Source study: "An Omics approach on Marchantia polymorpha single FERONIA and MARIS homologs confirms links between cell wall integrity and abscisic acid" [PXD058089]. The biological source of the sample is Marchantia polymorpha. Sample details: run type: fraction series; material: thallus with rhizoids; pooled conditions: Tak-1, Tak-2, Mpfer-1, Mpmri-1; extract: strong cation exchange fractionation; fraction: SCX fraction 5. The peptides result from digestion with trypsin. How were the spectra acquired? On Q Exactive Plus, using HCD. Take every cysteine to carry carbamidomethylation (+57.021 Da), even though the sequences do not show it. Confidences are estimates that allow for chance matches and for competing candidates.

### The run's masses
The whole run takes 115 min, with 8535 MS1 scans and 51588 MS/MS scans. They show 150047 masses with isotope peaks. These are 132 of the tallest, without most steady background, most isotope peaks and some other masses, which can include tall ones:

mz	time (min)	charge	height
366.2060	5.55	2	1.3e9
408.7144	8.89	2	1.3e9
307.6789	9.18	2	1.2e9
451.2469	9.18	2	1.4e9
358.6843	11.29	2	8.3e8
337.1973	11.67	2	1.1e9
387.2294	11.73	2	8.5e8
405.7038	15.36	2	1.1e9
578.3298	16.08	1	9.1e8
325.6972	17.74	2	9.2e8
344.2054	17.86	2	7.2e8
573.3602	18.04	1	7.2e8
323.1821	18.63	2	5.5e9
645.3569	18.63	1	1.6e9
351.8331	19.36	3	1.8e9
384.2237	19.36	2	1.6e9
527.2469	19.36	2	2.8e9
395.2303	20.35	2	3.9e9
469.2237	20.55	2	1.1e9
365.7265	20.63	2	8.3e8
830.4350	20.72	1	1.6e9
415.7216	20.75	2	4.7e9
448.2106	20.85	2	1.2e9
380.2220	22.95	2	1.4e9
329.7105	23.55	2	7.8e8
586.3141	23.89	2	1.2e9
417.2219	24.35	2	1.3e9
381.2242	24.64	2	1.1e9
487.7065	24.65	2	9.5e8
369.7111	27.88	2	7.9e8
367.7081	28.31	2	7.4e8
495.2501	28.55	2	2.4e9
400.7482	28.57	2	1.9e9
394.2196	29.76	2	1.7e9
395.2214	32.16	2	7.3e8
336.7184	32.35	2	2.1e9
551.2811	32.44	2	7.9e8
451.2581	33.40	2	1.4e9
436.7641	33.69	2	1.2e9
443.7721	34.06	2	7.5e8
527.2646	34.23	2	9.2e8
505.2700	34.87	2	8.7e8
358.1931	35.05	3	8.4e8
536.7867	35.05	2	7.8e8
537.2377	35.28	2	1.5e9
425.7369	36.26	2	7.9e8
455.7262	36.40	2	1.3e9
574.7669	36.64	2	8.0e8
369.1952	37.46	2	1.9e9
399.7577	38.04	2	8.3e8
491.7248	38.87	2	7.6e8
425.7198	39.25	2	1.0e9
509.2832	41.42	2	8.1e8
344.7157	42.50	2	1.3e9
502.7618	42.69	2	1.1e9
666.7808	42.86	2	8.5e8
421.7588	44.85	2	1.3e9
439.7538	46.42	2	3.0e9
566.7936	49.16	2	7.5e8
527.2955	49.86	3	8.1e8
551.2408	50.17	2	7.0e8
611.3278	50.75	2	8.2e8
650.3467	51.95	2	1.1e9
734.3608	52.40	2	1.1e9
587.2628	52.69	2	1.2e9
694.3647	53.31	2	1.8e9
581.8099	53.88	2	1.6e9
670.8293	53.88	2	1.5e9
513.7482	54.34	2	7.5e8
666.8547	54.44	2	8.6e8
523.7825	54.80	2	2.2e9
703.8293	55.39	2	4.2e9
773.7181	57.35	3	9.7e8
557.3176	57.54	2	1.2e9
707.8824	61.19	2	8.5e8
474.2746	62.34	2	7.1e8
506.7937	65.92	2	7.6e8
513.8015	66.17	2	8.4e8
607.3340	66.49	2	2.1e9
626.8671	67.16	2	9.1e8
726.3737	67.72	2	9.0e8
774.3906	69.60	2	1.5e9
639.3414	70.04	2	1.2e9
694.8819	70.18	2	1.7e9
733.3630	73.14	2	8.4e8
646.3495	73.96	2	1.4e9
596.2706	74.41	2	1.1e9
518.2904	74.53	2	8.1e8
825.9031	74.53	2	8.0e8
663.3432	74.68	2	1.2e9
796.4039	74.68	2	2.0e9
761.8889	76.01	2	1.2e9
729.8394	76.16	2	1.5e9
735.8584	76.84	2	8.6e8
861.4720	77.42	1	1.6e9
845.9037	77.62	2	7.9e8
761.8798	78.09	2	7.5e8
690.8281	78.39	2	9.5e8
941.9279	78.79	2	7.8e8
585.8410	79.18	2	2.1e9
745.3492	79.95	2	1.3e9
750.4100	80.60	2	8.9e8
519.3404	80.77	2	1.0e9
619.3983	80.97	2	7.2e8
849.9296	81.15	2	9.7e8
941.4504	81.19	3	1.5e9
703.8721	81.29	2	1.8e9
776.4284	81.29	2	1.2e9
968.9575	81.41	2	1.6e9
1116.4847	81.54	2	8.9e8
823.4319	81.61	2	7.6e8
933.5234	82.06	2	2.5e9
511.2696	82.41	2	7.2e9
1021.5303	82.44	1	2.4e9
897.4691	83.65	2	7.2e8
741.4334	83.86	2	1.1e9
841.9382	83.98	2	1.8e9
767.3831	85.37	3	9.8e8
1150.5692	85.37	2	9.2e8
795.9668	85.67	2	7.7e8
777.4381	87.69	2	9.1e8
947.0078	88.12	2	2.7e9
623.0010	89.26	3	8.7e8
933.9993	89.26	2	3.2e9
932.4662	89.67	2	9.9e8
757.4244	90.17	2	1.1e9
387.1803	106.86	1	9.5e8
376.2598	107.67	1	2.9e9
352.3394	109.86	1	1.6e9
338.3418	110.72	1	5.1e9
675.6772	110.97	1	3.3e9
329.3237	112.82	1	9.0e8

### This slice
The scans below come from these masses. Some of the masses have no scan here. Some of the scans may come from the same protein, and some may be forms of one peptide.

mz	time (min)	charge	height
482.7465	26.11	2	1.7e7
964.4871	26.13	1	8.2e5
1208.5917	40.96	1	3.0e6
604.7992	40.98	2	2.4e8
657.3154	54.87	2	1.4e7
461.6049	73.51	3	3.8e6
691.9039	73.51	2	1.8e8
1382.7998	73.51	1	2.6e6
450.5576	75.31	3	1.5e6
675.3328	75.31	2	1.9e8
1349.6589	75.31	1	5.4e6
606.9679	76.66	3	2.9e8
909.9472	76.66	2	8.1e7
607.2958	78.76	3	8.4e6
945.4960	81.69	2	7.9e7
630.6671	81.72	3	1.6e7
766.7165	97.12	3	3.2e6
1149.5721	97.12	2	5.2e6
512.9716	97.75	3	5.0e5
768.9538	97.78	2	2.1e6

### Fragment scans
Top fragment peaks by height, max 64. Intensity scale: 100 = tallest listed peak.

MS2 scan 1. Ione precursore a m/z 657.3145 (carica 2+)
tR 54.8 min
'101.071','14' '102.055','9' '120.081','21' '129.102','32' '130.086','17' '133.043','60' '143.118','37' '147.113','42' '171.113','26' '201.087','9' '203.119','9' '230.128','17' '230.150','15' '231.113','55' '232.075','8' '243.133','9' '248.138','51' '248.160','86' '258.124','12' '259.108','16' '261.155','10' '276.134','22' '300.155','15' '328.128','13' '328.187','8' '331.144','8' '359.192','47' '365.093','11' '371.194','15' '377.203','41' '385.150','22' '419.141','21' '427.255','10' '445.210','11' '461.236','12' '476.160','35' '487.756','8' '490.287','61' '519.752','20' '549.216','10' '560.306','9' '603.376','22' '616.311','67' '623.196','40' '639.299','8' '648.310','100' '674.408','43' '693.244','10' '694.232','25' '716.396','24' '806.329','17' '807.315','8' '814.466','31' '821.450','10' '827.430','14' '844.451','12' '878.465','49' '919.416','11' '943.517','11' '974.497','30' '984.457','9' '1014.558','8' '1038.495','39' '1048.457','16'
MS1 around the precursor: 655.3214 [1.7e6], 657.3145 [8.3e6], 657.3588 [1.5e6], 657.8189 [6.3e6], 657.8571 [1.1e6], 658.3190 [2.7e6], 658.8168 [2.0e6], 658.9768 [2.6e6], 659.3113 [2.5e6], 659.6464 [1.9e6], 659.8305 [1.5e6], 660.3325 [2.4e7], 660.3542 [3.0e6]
Best hit: QFCGM[Oxidation]AIIETK
Estimated confidence: very high
Protein: Ferredoxin--nitrite reductase, chloroplastic (Mp_3g24720, A0AAF6B4F9)
Labelled peaks: 101.071 = a1, 102.055 = imm. E, 120.081 = imm. F, 129.102 = y1-18, 130.086 = y1-17, 133.043 = imm. C(cam), 147.113 = y1, 230.150 = y2-18, 243.133 = int IE, 248.138 = a2, 248.160 = y2, 258.124 = b2-18, 259.108 = b2-17, 276.134 = b2, 359.192 = y3-18, 365.093 = int CGM[Oxidation], 377.203 = y3, 419.141 = b3-17, 427.255 = int AIIE, 476.160 = b4-17, 487.756 = y9-64(2+), 490.287 = y4, 519.752 = y9(2+), 603.376 = y5, 623.196 = b5-17, 648.310 = p-18(2+), 674.408 = y6, 693.244 = b6-18, 694.232 = b6-17, 806.329 = b7-18, 807.315 = b7-17, 814.466 = y8-64, 821.450 = y7, 878.465 = y8, 919.416 = b8-18, 974.497 = y9-64, 1038.495 = y9, 1048.457 = b9-18

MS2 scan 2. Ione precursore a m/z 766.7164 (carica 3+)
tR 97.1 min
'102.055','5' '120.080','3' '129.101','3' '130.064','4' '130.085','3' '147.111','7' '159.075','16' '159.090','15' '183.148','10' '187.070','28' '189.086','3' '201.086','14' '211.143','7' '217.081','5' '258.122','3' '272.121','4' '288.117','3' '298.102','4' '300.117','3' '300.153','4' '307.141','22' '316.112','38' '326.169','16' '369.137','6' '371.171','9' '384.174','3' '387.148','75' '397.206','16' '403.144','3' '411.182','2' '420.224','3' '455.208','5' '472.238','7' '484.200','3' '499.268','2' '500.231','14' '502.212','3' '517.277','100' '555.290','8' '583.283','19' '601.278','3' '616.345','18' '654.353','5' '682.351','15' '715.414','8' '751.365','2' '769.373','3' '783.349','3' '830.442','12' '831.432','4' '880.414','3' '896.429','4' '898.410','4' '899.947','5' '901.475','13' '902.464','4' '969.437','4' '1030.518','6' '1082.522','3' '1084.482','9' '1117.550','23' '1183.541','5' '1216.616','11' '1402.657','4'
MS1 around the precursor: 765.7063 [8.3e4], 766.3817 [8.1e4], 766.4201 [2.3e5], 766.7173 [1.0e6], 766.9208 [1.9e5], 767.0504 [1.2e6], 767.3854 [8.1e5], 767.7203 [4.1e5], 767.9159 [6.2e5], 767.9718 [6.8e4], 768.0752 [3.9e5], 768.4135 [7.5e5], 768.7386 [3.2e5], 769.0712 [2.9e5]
Best hit: DAEAIPLDAWVSEADVVPLCK
Estimated confidence: very high
Protein: Ferredoxin--nitrite reductase, chloroplastic (Mp_3g24720, A0AAF6B4F9)
Labelled peaks: 102.055 = imm. E, 129.101 = y1-18, 130.085 = y1-17, 147.111 = y1, 159.075 = a2, 159.090 = imm. W, 183.148 = int IP-28, 187.070 = b2, 189.086 = int SE-28, 201.086 = int AE, 211.143 = int IP, 217.081 = int SE, 258.122 = int AW, 272.121 = int AEA, 288.117 = a3, 298.102 = b3-18, 300.153 = int LDA, 307.141 = y2, 316.112 = b3, 326.169 = int PLD, 369.137 = b4-18, 371.171 = int PLC, 387.148 = b4, 397.206 = int PLDA, 403.144 = int SEAD, 420.224 = y3, 472.238 = a5, 499.268 = y4-18, 500.231 = b5, 517.277 = y4, 583.283 = int PLDAW, 616.345 = y5, 682.351 = int PLDAWV, 715.414 = y6, 830.442 = y7, 896.429 = b9, 899.947 = y16(2+), 901.475 = y8, 1030.518 = y9, 1117.550 = y10, 1216.616 = y11

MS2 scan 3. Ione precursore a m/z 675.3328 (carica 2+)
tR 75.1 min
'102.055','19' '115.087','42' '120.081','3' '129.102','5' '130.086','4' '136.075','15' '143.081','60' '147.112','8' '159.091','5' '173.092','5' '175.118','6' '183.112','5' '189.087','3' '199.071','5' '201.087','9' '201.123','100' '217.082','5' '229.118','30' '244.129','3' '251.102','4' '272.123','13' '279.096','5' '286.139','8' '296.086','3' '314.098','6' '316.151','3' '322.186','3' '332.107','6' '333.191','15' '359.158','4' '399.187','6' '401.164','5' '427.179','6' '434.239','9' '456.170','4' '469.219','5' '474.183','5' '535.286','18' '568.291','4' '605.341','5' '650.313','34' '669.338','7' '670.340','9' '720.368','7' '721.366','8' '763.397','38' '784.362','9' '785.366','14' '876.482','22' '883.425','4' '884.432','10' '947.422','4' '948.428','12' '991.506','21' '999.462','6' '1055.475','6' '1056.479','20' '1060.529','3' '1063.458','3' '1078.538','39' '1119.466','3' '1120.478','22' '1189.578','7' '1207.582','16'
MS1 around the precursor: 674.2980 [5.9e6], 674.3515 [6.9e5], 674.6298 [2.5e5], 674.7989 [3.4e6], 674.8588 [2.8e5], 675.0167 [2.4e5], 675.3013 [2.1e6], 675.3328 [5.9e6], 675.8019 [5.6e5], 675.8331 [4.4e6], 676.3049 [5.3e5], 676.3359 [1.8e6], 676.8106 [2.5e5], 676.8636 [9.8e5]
Best hit: AAESDLLDTTWK
Estimated confidence: very high
Protein: Ferredoxin--nitrite reductase, chloroplastic (Mp_3g24720, A0AAF6B4F9)
Labelled peaks: 102.055 = imm. E, 115.087 = a2, 129.102 = y1-18, 130.086 = y1-17, 143.081 = b2, 147.112 = y1, 159.091 = imm. W, 173.092 = int AE-28, 189.087 = int ES-28, 199.071 = int ES-18, 201.087 = int AE, 217.082 = int ES, 244.129 = a3, 272.123 = b3, 314.098 = int ESD-18, 316.151 = int SDL, 332.107 = int ESD, 333.191 = y2, 359.158 = b4, 434.239 = y3, 456.170 = b5-18, 474.183 = b5, 535.286 = y4, 650.313 = y5, 763.397 = y6, 876.482 = y7, 991.506 = y8, 999.462 = b10-18, 1060.529 = y9-18, 1078.538 = y9, 1189.578 = y10-18, 1207.582 = y10
Further peaks fit a co-eluting peptide: DLGDYDTVM[Oxidation]FR/2 at m/z 674.30, with 175.118 = y1, 229.118 = b2, 286.139 = b3, 322.186 = y2, 401.164 = b4, 469.219 = y3, 568.291 = y4, 669.338 = y5, 784.362 = y6, 947.422 = y7

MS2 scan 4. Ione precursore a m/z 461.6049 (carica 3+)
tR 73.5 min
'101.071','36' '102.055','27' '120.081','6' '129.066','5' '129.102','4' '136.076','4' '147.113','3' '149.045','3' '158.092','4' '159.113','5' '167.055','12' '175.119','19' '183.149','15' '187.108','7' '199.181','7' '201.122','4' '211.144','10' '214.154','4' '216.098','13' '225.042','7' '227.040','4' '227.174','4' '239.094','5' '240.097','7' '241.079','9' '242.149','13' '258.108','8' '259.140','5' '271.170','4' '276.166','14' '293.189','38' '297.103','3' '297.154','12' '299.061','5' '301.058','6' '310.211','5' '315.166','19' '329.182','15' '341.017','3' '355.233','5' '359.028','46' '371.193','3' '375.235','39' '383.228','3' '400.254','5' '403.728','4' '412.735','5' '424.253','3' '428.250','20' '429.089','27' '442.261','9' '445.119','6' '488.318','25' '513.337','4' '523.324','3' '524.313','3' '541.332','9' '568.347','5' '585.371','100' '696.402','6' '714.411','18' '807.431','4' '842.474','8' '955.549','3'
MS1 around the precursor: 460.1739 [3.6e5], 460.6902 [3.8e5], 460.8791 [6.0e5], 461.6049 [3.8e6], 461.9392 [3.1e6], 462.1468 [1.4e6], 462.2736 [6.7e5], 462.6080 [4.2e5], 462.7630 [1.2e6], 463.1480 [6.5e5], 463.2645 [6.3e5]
Best hit: VSQLLQEPLVTR
Estimated confidence: very high
Protein: Ferredoxin--nitrite reductase, chloroplastic (Mp_3g24720, A0AAF6B4F9)
Labelled peaks: 101.071 = imm. Q, 102.055 = imm. E, 158.092 = y1-17, 159.113 = a2, 175.119 = y1, 183.149 = int PL-28, 187.108 = b2, 199.181 = int LL-28, 201.122 = int VT, 211.144 = int PL, 214.154 = int QL-28, 216.098 = int SQ, 227.174 = int LL, 240.097 = int QE-18, 242.149 = int QL, 258.108 = int QE, 259.140 = y2-17, 276.166 = y2, 293.189 = y5(2+), 297.154 = b3-18, 310.211 = int PLV, 315.166 = b3, 329.182 = int SQL, 355.233 = int QLL, 371.193 = int LQE, 375.235 = y3, 400.254 = a4, 412.735 = y7-18(2+), 428.250 = b4, 488.318 = y4, 513.337 = a5, 523.324 = b5-18, 541.332 = b5, 568.347 = y5-17, 585.371 = y5, 696.402 = y6-18, 714.411 = y6, 842.474 = y7, 955.549 = y8

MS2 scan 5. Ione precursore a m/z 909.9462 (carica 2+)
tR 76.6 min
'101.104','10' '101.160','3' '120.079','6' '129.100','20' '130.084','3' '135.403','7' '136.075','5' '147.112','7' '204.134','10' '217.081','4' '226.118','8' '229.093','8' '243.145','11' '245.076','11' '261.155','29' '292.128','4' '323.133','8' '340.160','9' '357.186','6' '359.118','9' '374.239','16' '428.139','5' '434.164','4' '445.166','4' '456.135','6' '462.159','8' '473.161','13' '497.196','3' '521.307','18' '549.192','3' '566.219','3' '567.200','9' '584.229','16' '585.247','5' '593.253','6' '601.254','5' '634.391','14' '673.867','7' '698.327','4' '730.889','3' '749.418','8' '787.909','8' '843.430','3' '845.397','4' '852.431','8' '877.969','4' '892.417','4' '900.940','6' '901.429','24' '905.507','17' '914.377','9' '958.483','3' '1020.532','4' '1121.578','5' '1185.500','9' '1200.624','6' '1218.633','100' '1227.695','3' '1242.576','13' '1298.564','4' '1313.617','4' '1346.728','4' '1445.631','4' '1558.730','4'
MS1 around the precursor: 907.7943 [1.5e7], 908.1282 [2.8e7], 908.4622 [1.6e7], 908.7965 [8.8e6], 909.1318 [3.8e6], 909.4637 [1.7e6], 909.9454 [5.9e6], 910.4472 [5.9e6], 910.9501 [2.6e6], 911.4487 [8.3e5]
Best hit: DENNKPTDGVDIFLGGK
Estimated confidence: very high
Protein: Ferredoxin--nitrite reductase, chloroplastic (Mp_3g24720, A0AAF6B4F9)
Labelled peaks: 120.079 = imm. F, 129.100 = y1-18, 130.084 = y1-17, 147.112 = y1, 204.134 = y2, 217.081 = a2, 229.093 = int NN, 243.145 = y3-18, 245.076 = b2, 261.155 = y3, 357.186 = int NNK, 359.118 = b3, 374.239 = y4, 445.166 = a4, 456.135 = b4-17, 473.161 = b4, 521.307 = y5, 584.229 = b5-17, 585.247 = int PTDGVD, 593.253 = b11(2+), 601.254 = b5, 634.391 = y6, 673.867 = y13(2+), 730.889 = y14(2+), 749.418 = y7, 787.909 = y15(2+), 843.430 = y16-18(2+), 852.431 = y16(2+), 900.940 = p-18(2+), 901.429 = p-17(2+), 905.507 = y9, 914.377 = b8, 1020.532 = y10, 1121.578 = y11, 1185.500 = b11, 1200.624 = y12-18, 1218.633 = y12, 1346.728 = y13, 1558.730 = b14

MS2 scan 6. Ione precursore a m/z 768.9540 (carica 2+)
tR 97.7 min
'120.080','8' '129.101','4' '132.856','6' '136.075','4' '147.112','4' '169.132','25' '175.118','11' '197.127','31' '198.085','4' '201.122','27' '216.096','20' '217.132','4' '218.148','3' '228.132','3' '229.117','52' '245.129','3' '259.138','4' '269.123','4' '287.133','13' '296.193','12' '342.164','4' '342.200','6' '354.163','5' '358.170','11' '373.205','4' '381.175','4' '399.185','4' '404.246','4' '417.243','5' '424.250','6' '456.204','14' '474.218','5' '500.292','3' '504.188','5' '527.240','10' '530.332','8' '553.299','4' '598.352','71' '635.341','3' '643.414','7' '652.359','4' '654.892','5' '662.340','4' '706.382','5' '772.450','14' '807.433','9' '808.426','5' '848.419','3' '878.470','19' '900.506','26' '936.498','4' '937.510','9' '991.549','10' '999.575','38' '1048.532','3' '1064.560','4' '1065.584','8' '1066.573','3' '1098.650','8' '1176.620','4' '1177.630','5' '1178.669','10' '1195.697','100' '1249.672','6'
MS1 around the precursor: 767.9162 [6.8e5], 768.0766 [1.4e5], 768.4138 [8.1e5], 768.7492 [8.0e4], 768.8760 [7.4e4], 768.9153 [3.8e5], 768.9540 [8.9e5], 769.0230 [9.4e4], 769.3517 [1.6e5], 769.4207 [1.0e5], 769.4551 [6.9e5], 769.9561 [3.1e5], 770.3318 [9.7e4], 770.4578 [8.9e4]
Best hit: DLIPVVQEILIER
Estimated confidence: very high
Protein: Ferredoxin--nitrite reductase, chloroplastic (Mp_3g24720, A0AAF6B4F9)
Labelled peaks: 169.132 = int PV-28, 175.118 = y1, 197.127 = int PV, 201.122 = a2, 228.132 = int VQ, 229.117 = b2, 287.133 = y2-17, 296.193 = int PVV, 342.200 = b3, 417.243 = y3, 424.250 = int PVVQ, 500.292 = y8(2+), 530.332 = y4, 598.352 = y10(2+), 643.414 = y5, 654.892 = y11(2+), 772.450 = y6, 900.506 = y7, 999.575 = y8, 1098.650 = y9, 1178.669 = y10-17, 1195.697 = y10
Further peaks fit a co-eluting peptide: NTAALQGNITFSVAK/2 at m/z 767.91, with 147.112 = y1, 216.096 = b2, 218.148 = y2, 358.170 = b4, 404.246 = y4, 652.359 = y6, 1064.560 = y10

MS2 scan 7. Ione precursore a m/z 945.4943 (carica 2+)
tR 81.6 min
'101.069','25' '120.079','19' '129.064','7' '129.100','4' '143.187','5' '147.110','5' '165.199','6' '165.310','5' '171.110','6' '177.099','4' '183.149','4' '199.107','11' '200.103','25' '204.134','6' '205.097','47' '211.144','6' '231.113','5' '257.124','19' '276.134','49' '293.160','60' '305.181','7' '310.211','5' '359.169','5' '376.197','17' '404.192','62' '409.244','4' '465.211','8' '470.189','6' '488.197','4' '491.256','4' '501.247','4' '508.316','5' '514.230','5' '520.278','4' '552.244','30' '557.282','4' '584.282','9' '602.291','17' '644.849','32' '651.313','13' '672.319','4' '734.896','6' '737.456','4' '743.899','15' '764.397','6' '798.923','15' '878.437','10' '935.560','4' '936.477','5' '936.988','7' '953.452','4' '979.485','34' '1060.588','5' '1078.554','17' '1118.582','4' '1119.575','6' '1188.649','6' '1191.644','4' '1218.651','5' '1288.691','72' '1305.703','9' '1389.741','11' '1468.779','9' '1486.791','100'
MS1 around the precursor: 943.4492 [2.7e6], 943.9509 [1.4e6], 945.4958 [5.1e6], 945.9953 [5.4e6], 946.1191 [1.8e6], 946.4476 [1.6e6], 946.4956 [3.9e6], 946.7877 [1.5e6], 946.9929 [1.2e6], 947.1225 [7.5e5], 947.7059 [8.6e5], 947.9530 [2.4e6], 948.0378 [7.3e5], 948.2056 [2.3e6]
Best hit: FGAQPTPLVTNLVSCTGK
Estimated confidence: very high
Protein: Ferredoxin--nitrite reductase, chloroplastic (Mp_3g24720, A0AAF6B4F9)
Labelled peaks: 101.069 = imm. Q, 120.079 = imm. F, 147.110 = y1, 177.099 = a2, 183.149 = int PL-28, 199.107 = int PT, 200.103 = int AQ, 204.134 = y2, 205.097 = b2, 211.144 = int PL, 257.124 = int GAQ, 276.134 = b3, 305.181 = y3, 310.211 = int PLV, 376.197 = a4, 404.192 = b4, 409.244 = int PTPL, 465.211 = y4, 501.247 = b5, 508.316 = int PTPLV, 552.244 = y5, 584.282 = b6-18, 602.291 = b6, 644.849 = y12(2+), 651.313 = y6, 734.896 = y14-18(2+), 743.899 = y14(2+), 764.397 = y7, 798.923 = y15-18(2+), 878.437 = y8, 936.477 = p-18(2+), 979.485 = y9, 1078.554 = y10, 1191.644 = y11, 1288.691 = y12, 1389.741 = y13, 1468.779 = y14-18, 1486.791 = y14

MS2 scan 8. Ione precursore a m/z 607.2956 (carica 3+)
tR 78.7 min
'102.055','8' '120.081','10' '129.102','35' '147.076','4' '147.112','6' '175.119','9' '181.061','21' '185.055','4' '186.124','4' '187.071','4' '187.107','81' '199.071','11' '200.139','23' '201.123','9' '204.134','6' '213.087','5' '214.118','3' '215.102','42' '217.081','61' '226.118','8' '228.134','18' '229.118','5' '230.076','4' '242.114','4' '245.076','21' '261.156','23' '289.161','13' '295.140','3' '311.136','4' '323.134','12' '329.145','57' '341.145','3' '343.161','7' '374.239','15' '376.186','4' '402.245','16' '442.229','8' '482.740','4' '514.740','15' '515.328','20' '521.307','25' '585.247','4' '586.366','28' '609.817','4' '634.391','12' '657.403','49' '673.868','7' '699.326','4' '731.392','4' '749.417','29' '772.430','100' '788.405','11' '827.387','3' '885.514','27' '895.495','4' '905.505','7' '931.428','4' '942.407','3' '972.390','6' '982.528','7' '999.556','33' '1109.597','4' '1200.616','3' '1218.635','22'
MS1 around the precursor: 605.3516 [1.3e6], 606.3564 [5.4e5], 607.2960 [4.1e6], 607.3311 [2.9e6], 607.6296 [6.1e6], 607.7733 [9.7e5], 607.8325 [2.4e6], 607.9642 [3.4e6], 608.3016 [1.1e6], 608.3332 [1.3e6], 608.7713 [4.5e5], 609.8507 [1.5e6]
Compared with scan 5, the neutral mass is about 0.99 Da heavier. The peaks in common include scan 5's y3, y4, y5, y6, y7, y9, y12 and y13(2+). Moved by the same mass, divided by the ion's charge: that scan's y15(2+) to 788.405.
Best hit: DENN[Deamidated]KPTDGVDIFLGGK
Estimated confidence: moderate
Close rivals: DEN[Deamidated]NKPTDGVDIFLGGK [very low]
Protein: Ferredoxin--nitrite reductase, chloroplastic (Mp_3g24720, A0AAF6B4F9)
Labelled peaks, assuming the first: 102.055 = imm. E, 120.081 = imm. F, 129.102 = y1-18, 147.112 = y1, 186.124 = y2-18, 187.107 = y2-17, 204.134 = y2, 217.081 = a2, 228.134 = int LGG, 245.076 = b2, 261.156 = y3, 341.145 = b6-18(2+), 374.239 = y4, 376.186 = int DIF, 442.229 = int N[Deamidated]KPT, 521.307 = y5, 585.247 = int PTDGVD, 609.817 = y12(2+), 634.391 = y6, 673.868 = y13(2+), 749.417 = y7, 788.405 = y15(2+), 905.505 = y9, 972.390 = b9, 1200.616 = y12-18, 1218.635 = y12

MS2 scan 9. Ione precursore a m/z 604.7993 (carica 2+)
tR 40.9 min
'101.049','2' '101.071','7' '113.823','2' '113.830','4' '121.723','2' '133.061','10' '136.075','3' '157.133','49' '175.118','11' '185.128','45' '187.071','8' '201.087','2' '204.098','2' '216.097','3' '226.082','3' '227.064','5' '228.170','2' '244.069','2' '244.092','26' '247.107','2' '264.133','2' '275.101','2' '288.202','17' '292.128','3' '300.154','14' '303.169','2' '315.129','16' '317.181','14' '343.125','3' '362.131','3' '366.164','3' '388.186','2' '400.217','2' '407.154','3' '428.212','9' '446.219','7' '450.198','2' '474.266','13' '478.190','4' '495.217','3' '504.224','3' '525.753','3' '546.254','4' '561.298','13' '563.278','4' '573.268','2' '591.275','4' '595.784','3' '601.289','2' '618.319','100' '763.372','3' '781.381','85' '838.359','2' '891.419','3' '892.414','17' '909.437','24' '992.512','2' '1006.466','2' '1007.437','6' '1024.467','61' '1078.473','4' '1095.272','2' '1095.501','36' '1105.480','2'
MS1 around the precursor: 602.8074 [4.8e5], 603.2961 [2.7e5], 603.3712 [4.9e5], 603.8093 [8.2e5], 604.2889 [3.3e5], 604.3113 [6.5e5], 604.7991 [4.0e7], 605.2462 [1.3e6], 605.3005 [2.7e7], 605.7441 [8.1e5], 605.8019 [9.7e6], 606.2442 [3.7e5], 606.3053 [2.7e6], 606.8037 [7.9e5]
Best hit: IADQYGSGELR
Estimated confidence: very high
Protein: Ferredoxin--nitrite reductase, chloroplastic (Mp_3g24720, A0AAF6B4F9)
Labelled peaks: 101.071 = imm. Q, 136.075 = imm. Y, 157.133 = a2, 175.118 = y1, 185.128 = b2, 187.071 = int AD, 216.097 = int DQ-28, 244.092 = int DQ, 264.133 = int QY-28, 288.202 = y2, 292.128 = int QY, 300.154 = b3, 315.129 = int ADQ, 400.217 = y3-17, 407.154 = int DQY, 428.212 = b4, 446.219 = y8-18(2+), 474.266 = y4, 478.190 = int ADQY, 504.224 = y9-17(2+), 561.298 = y5, 563.278 = a5, 573.268 = b5-18, 591.275 = b5, 601.289 = y6-17, 618.319 = y6, 763.372 = y7-18, 781.381 = y7, 892.414 = y8-17, 909.437 = y8, 1007.437 = y9-17, 1024.467 = y9, 1078.473 = y10-17, 1095.501 = y10

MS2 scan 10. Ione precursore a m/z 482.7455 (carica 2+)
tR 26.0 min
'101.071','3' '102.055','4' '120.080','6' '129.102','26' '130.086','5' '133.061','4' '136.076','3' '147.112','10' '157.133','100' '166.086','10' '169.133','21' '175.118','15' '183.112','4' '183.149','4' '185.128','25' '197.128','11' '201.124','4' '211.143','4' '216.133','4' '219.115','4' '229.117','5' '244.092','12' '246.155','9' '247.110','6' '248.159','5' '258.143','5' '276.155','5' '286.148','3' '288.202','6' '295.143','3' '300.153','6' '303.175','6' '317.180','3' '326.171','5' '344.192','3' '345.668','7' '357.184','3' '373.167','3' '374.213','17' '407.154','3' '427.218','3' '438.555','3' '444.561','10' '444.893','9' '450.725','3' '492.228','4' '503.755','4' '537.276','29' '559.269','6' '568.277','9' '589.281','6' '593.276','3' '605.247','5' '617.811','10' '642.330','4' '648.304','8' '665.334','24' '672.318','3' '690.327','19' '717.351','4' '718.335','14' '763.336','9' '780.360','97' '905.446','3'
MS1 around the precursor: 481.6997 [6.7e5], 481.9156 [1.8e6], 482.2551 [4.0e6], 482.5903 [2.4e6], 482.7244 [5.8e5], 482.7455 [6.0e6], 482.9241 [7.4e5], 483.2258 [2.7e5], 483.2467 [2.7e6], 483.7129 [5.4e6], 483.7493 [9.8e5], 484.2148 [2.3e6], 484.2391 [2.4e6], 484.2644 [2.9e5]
Best hit: AIDQYAQR
Estimated confidence: very high
Protein: catechol O-methyltransferase (AXG93_4486s1130, A0A176WAD1)
Labelled peaks: 101.071 = imm. Q, 136.076 = imm. Y, 157.133 = a2, 175.118 = y1, 185.128 = b2, 201.124 = int ID-28, 229.117 = int ID, 244.092 = int DQ, 286.148 = y2-17, 300.153 = b3, 303.175 = y2, 357.184 = y3-17, 374.213 = y3, 407.154 = int DQY, 537.276 = y4, 648.304 = y5-17, 665.334 = y5, 763.336 = y6-17, 780.360 = y6

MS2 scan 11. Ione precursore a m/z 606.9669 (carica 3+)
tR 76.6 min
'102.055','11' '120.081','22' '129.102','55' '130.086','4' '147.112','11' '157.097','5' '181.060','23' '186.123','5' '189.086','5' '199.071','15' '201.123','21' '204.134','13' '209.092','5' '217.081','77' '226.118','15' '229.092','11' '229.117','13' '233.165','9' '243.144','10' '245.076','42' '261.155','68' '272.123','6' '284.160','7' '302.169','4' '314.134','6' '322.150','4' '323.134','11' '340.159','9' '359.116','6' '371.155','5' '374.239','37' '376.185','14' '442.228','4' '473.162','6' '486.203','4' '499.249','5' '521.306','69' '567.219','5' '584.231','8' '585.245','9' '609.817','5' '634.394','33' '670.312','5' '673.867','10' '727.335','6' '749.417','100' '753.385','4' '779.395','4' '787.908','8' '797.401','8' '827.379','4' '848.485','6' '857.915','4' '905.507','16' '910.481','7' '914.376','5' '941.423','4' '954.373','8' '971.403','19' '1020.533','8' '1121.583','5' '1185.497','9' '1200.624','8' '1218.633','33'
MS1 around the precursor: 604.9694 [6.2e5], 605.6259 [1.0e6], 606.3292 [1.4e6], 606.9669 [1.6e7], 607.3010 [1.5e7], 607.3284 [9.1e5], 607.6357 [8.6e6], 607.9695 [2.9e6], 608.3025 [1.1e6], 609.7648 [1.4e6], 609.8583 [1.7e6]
The same neutral mass as scan 5, at another charge and at about the same time. The peaks in common include scan 5's y6, y7, y9, y10, y11, y12, y13(2+) and y15(2+).
Best hit: DENNKPTDGVDIFLGGK
Estimated confidence: very high
Protein: Ferredoxin--nitrite reductase, chloroplastic (Mp_3g24720, A0AAF6B4F9)
Labelled peaks: 102.055 = imm. E, 120.081 = imm. F, 129.102 = y1-18, 130.086 = y1-17, 147.112 = y1, 157.097 = int GV, 186.123 = y2-18, 201.123 = int DI-28, 204.134 = y2, 217.081 = a2, 229.092 = int NN, 229.117 = int DI, 243.144 = y3-18, 245.076 = b2, 261.155 = y3, 272.123 = int DGV, 314.134 = int PTD, 359.116 = b3, 371.155 = int PTDG, 374.239 = y4, 376.185 = int DIF, 442.228 = int KPTD, 473.162 = b4, 486.203 = b9(2+), 521.306 = y5, 584.231 = b5-17, 609.817 = y12(2+), 634.394 = y6, 673.867 = y13(2+), 749.417 = y7, 779.395 = y15-17(2+), 787.908 = y15(2+), 848.485 = y8, 905.507 = y9, 914.376 = b8, 954.373 = b9-17, 971.403 = b9, 1020.533 = y10, 1121.583 = y11, 1185.497 = b11, 1200.624 = y12-18, 1218.633 = y12

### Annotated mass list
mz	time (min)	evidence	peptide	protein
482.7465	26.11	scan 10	AIDQYAQR	catechol O-methyltransferase (A0A176WAD1)
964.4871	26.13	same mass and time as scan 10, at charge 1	AIDQYAQR	catechol O-methyltransferase (A0A176WAD1)
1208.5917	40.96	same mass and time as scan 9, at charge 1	IADQYGSGELR	Ferredoxin--nitrite reductase, chloroplastic (A0AAF6B4F9)
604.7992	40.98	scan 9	IADQYGSGELR	Ferredoxin--nitrite reductase, chloroplastic (A0AAF6B4F9)
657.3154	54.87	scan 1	QFCGM[Oxidation]AIIETK	Ferredoxin--nitrite reductase, chloroplastic (A0AAF6B4F9)
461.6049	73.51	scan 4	VSQLLQEPLVTR	Ferredoxin--nitrite reductase, chloroplastic (A0AAF6B4F9)
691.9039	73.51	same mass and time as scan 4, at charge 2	VSQLLQEPLVTR	Ferredoxin--nitrite reductase, chloroplastic (A0AAF6B4F9)
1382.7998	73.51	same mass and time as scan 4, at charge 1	VSQLLQEPLVTR	Ferredoxin--nitrite reductase, chloroplastic (A0AAF6B4F9)
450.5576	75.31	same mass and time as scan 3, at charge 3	AAESDLLDTTWK	Ferredoxin--nitrite reductase, chloroplastic (A0AAF6B4F9)
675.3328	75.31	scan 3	AAESDLLDTTWK	Ferredoxin--nitrite reductase, chloroplastic (A0AAF6B4F9)
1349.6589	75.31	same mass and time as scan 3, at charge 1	AAESDLLDTTWK	Ferredoxin--nitrite reductase, chloroplastic (A0AAF6B4F9)
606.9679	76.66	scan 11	DENNKPTDGVDIFLGGK	Ferredoxin--nitrite reductase, chloroplastic (A0AAF6B4F9)
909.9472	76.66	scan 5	DENNKPTDGVDIFLGGK	Ferredoxin--nitrite reductase, chloroplastic (A0AAF6B4F9)
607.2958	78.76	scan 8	DENN[Deamidated]KPTDGVDIFLGGK (site uncertain)	Ferredoxin--nitrite reductase, chloroplastic (A0AAF6B4F9)
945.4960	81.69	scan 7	FGAQPTPLVTNLVSCTGK	Ferredoxin--nitrite reductase, chloroplastic (A0AAF6B4F9)
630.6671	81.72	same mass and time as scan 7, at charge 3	FGAQPTPLVTNLVSCTGK	Ferredoxin--nitrite reductase, chloroplastic (A0AAF6B4F9)
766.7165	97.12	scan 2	DAEAIPLDAWVSEADVVPLCK	Ferredoxin--nitrite reductase, chloroplastic (A0AAF6B4F9)
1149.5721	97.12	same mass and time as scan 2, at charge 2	DAEAIPLDAWVSEADVVPLCK	Ferredoxin--nitrite reductase, chloroplastic (A0AAF6B4F9)
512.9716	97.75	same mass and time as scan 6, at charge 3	DLIPVVQEILIER	Ferredoxin--nitrite reductase, chloroplastic (A0AAF6B4F9)
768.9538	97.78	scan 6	DLIPVVQEILIER	Ferredoxin--nitrite reductase, chloroplastic (A0AAF6B4F9)

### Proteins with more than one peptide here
- Scans 1, 2, 3, 4, 5, 6, 7, 8, 9 and 11: 8 peptides of Ferredoxin--nitrite reductase, chloroplastic (Mp_3g24720, A0AAF6B4F9). These scans cover residues 332-352, 400-411, 449-459, 476-516, 564-580 and 599-611 of its 618 residues.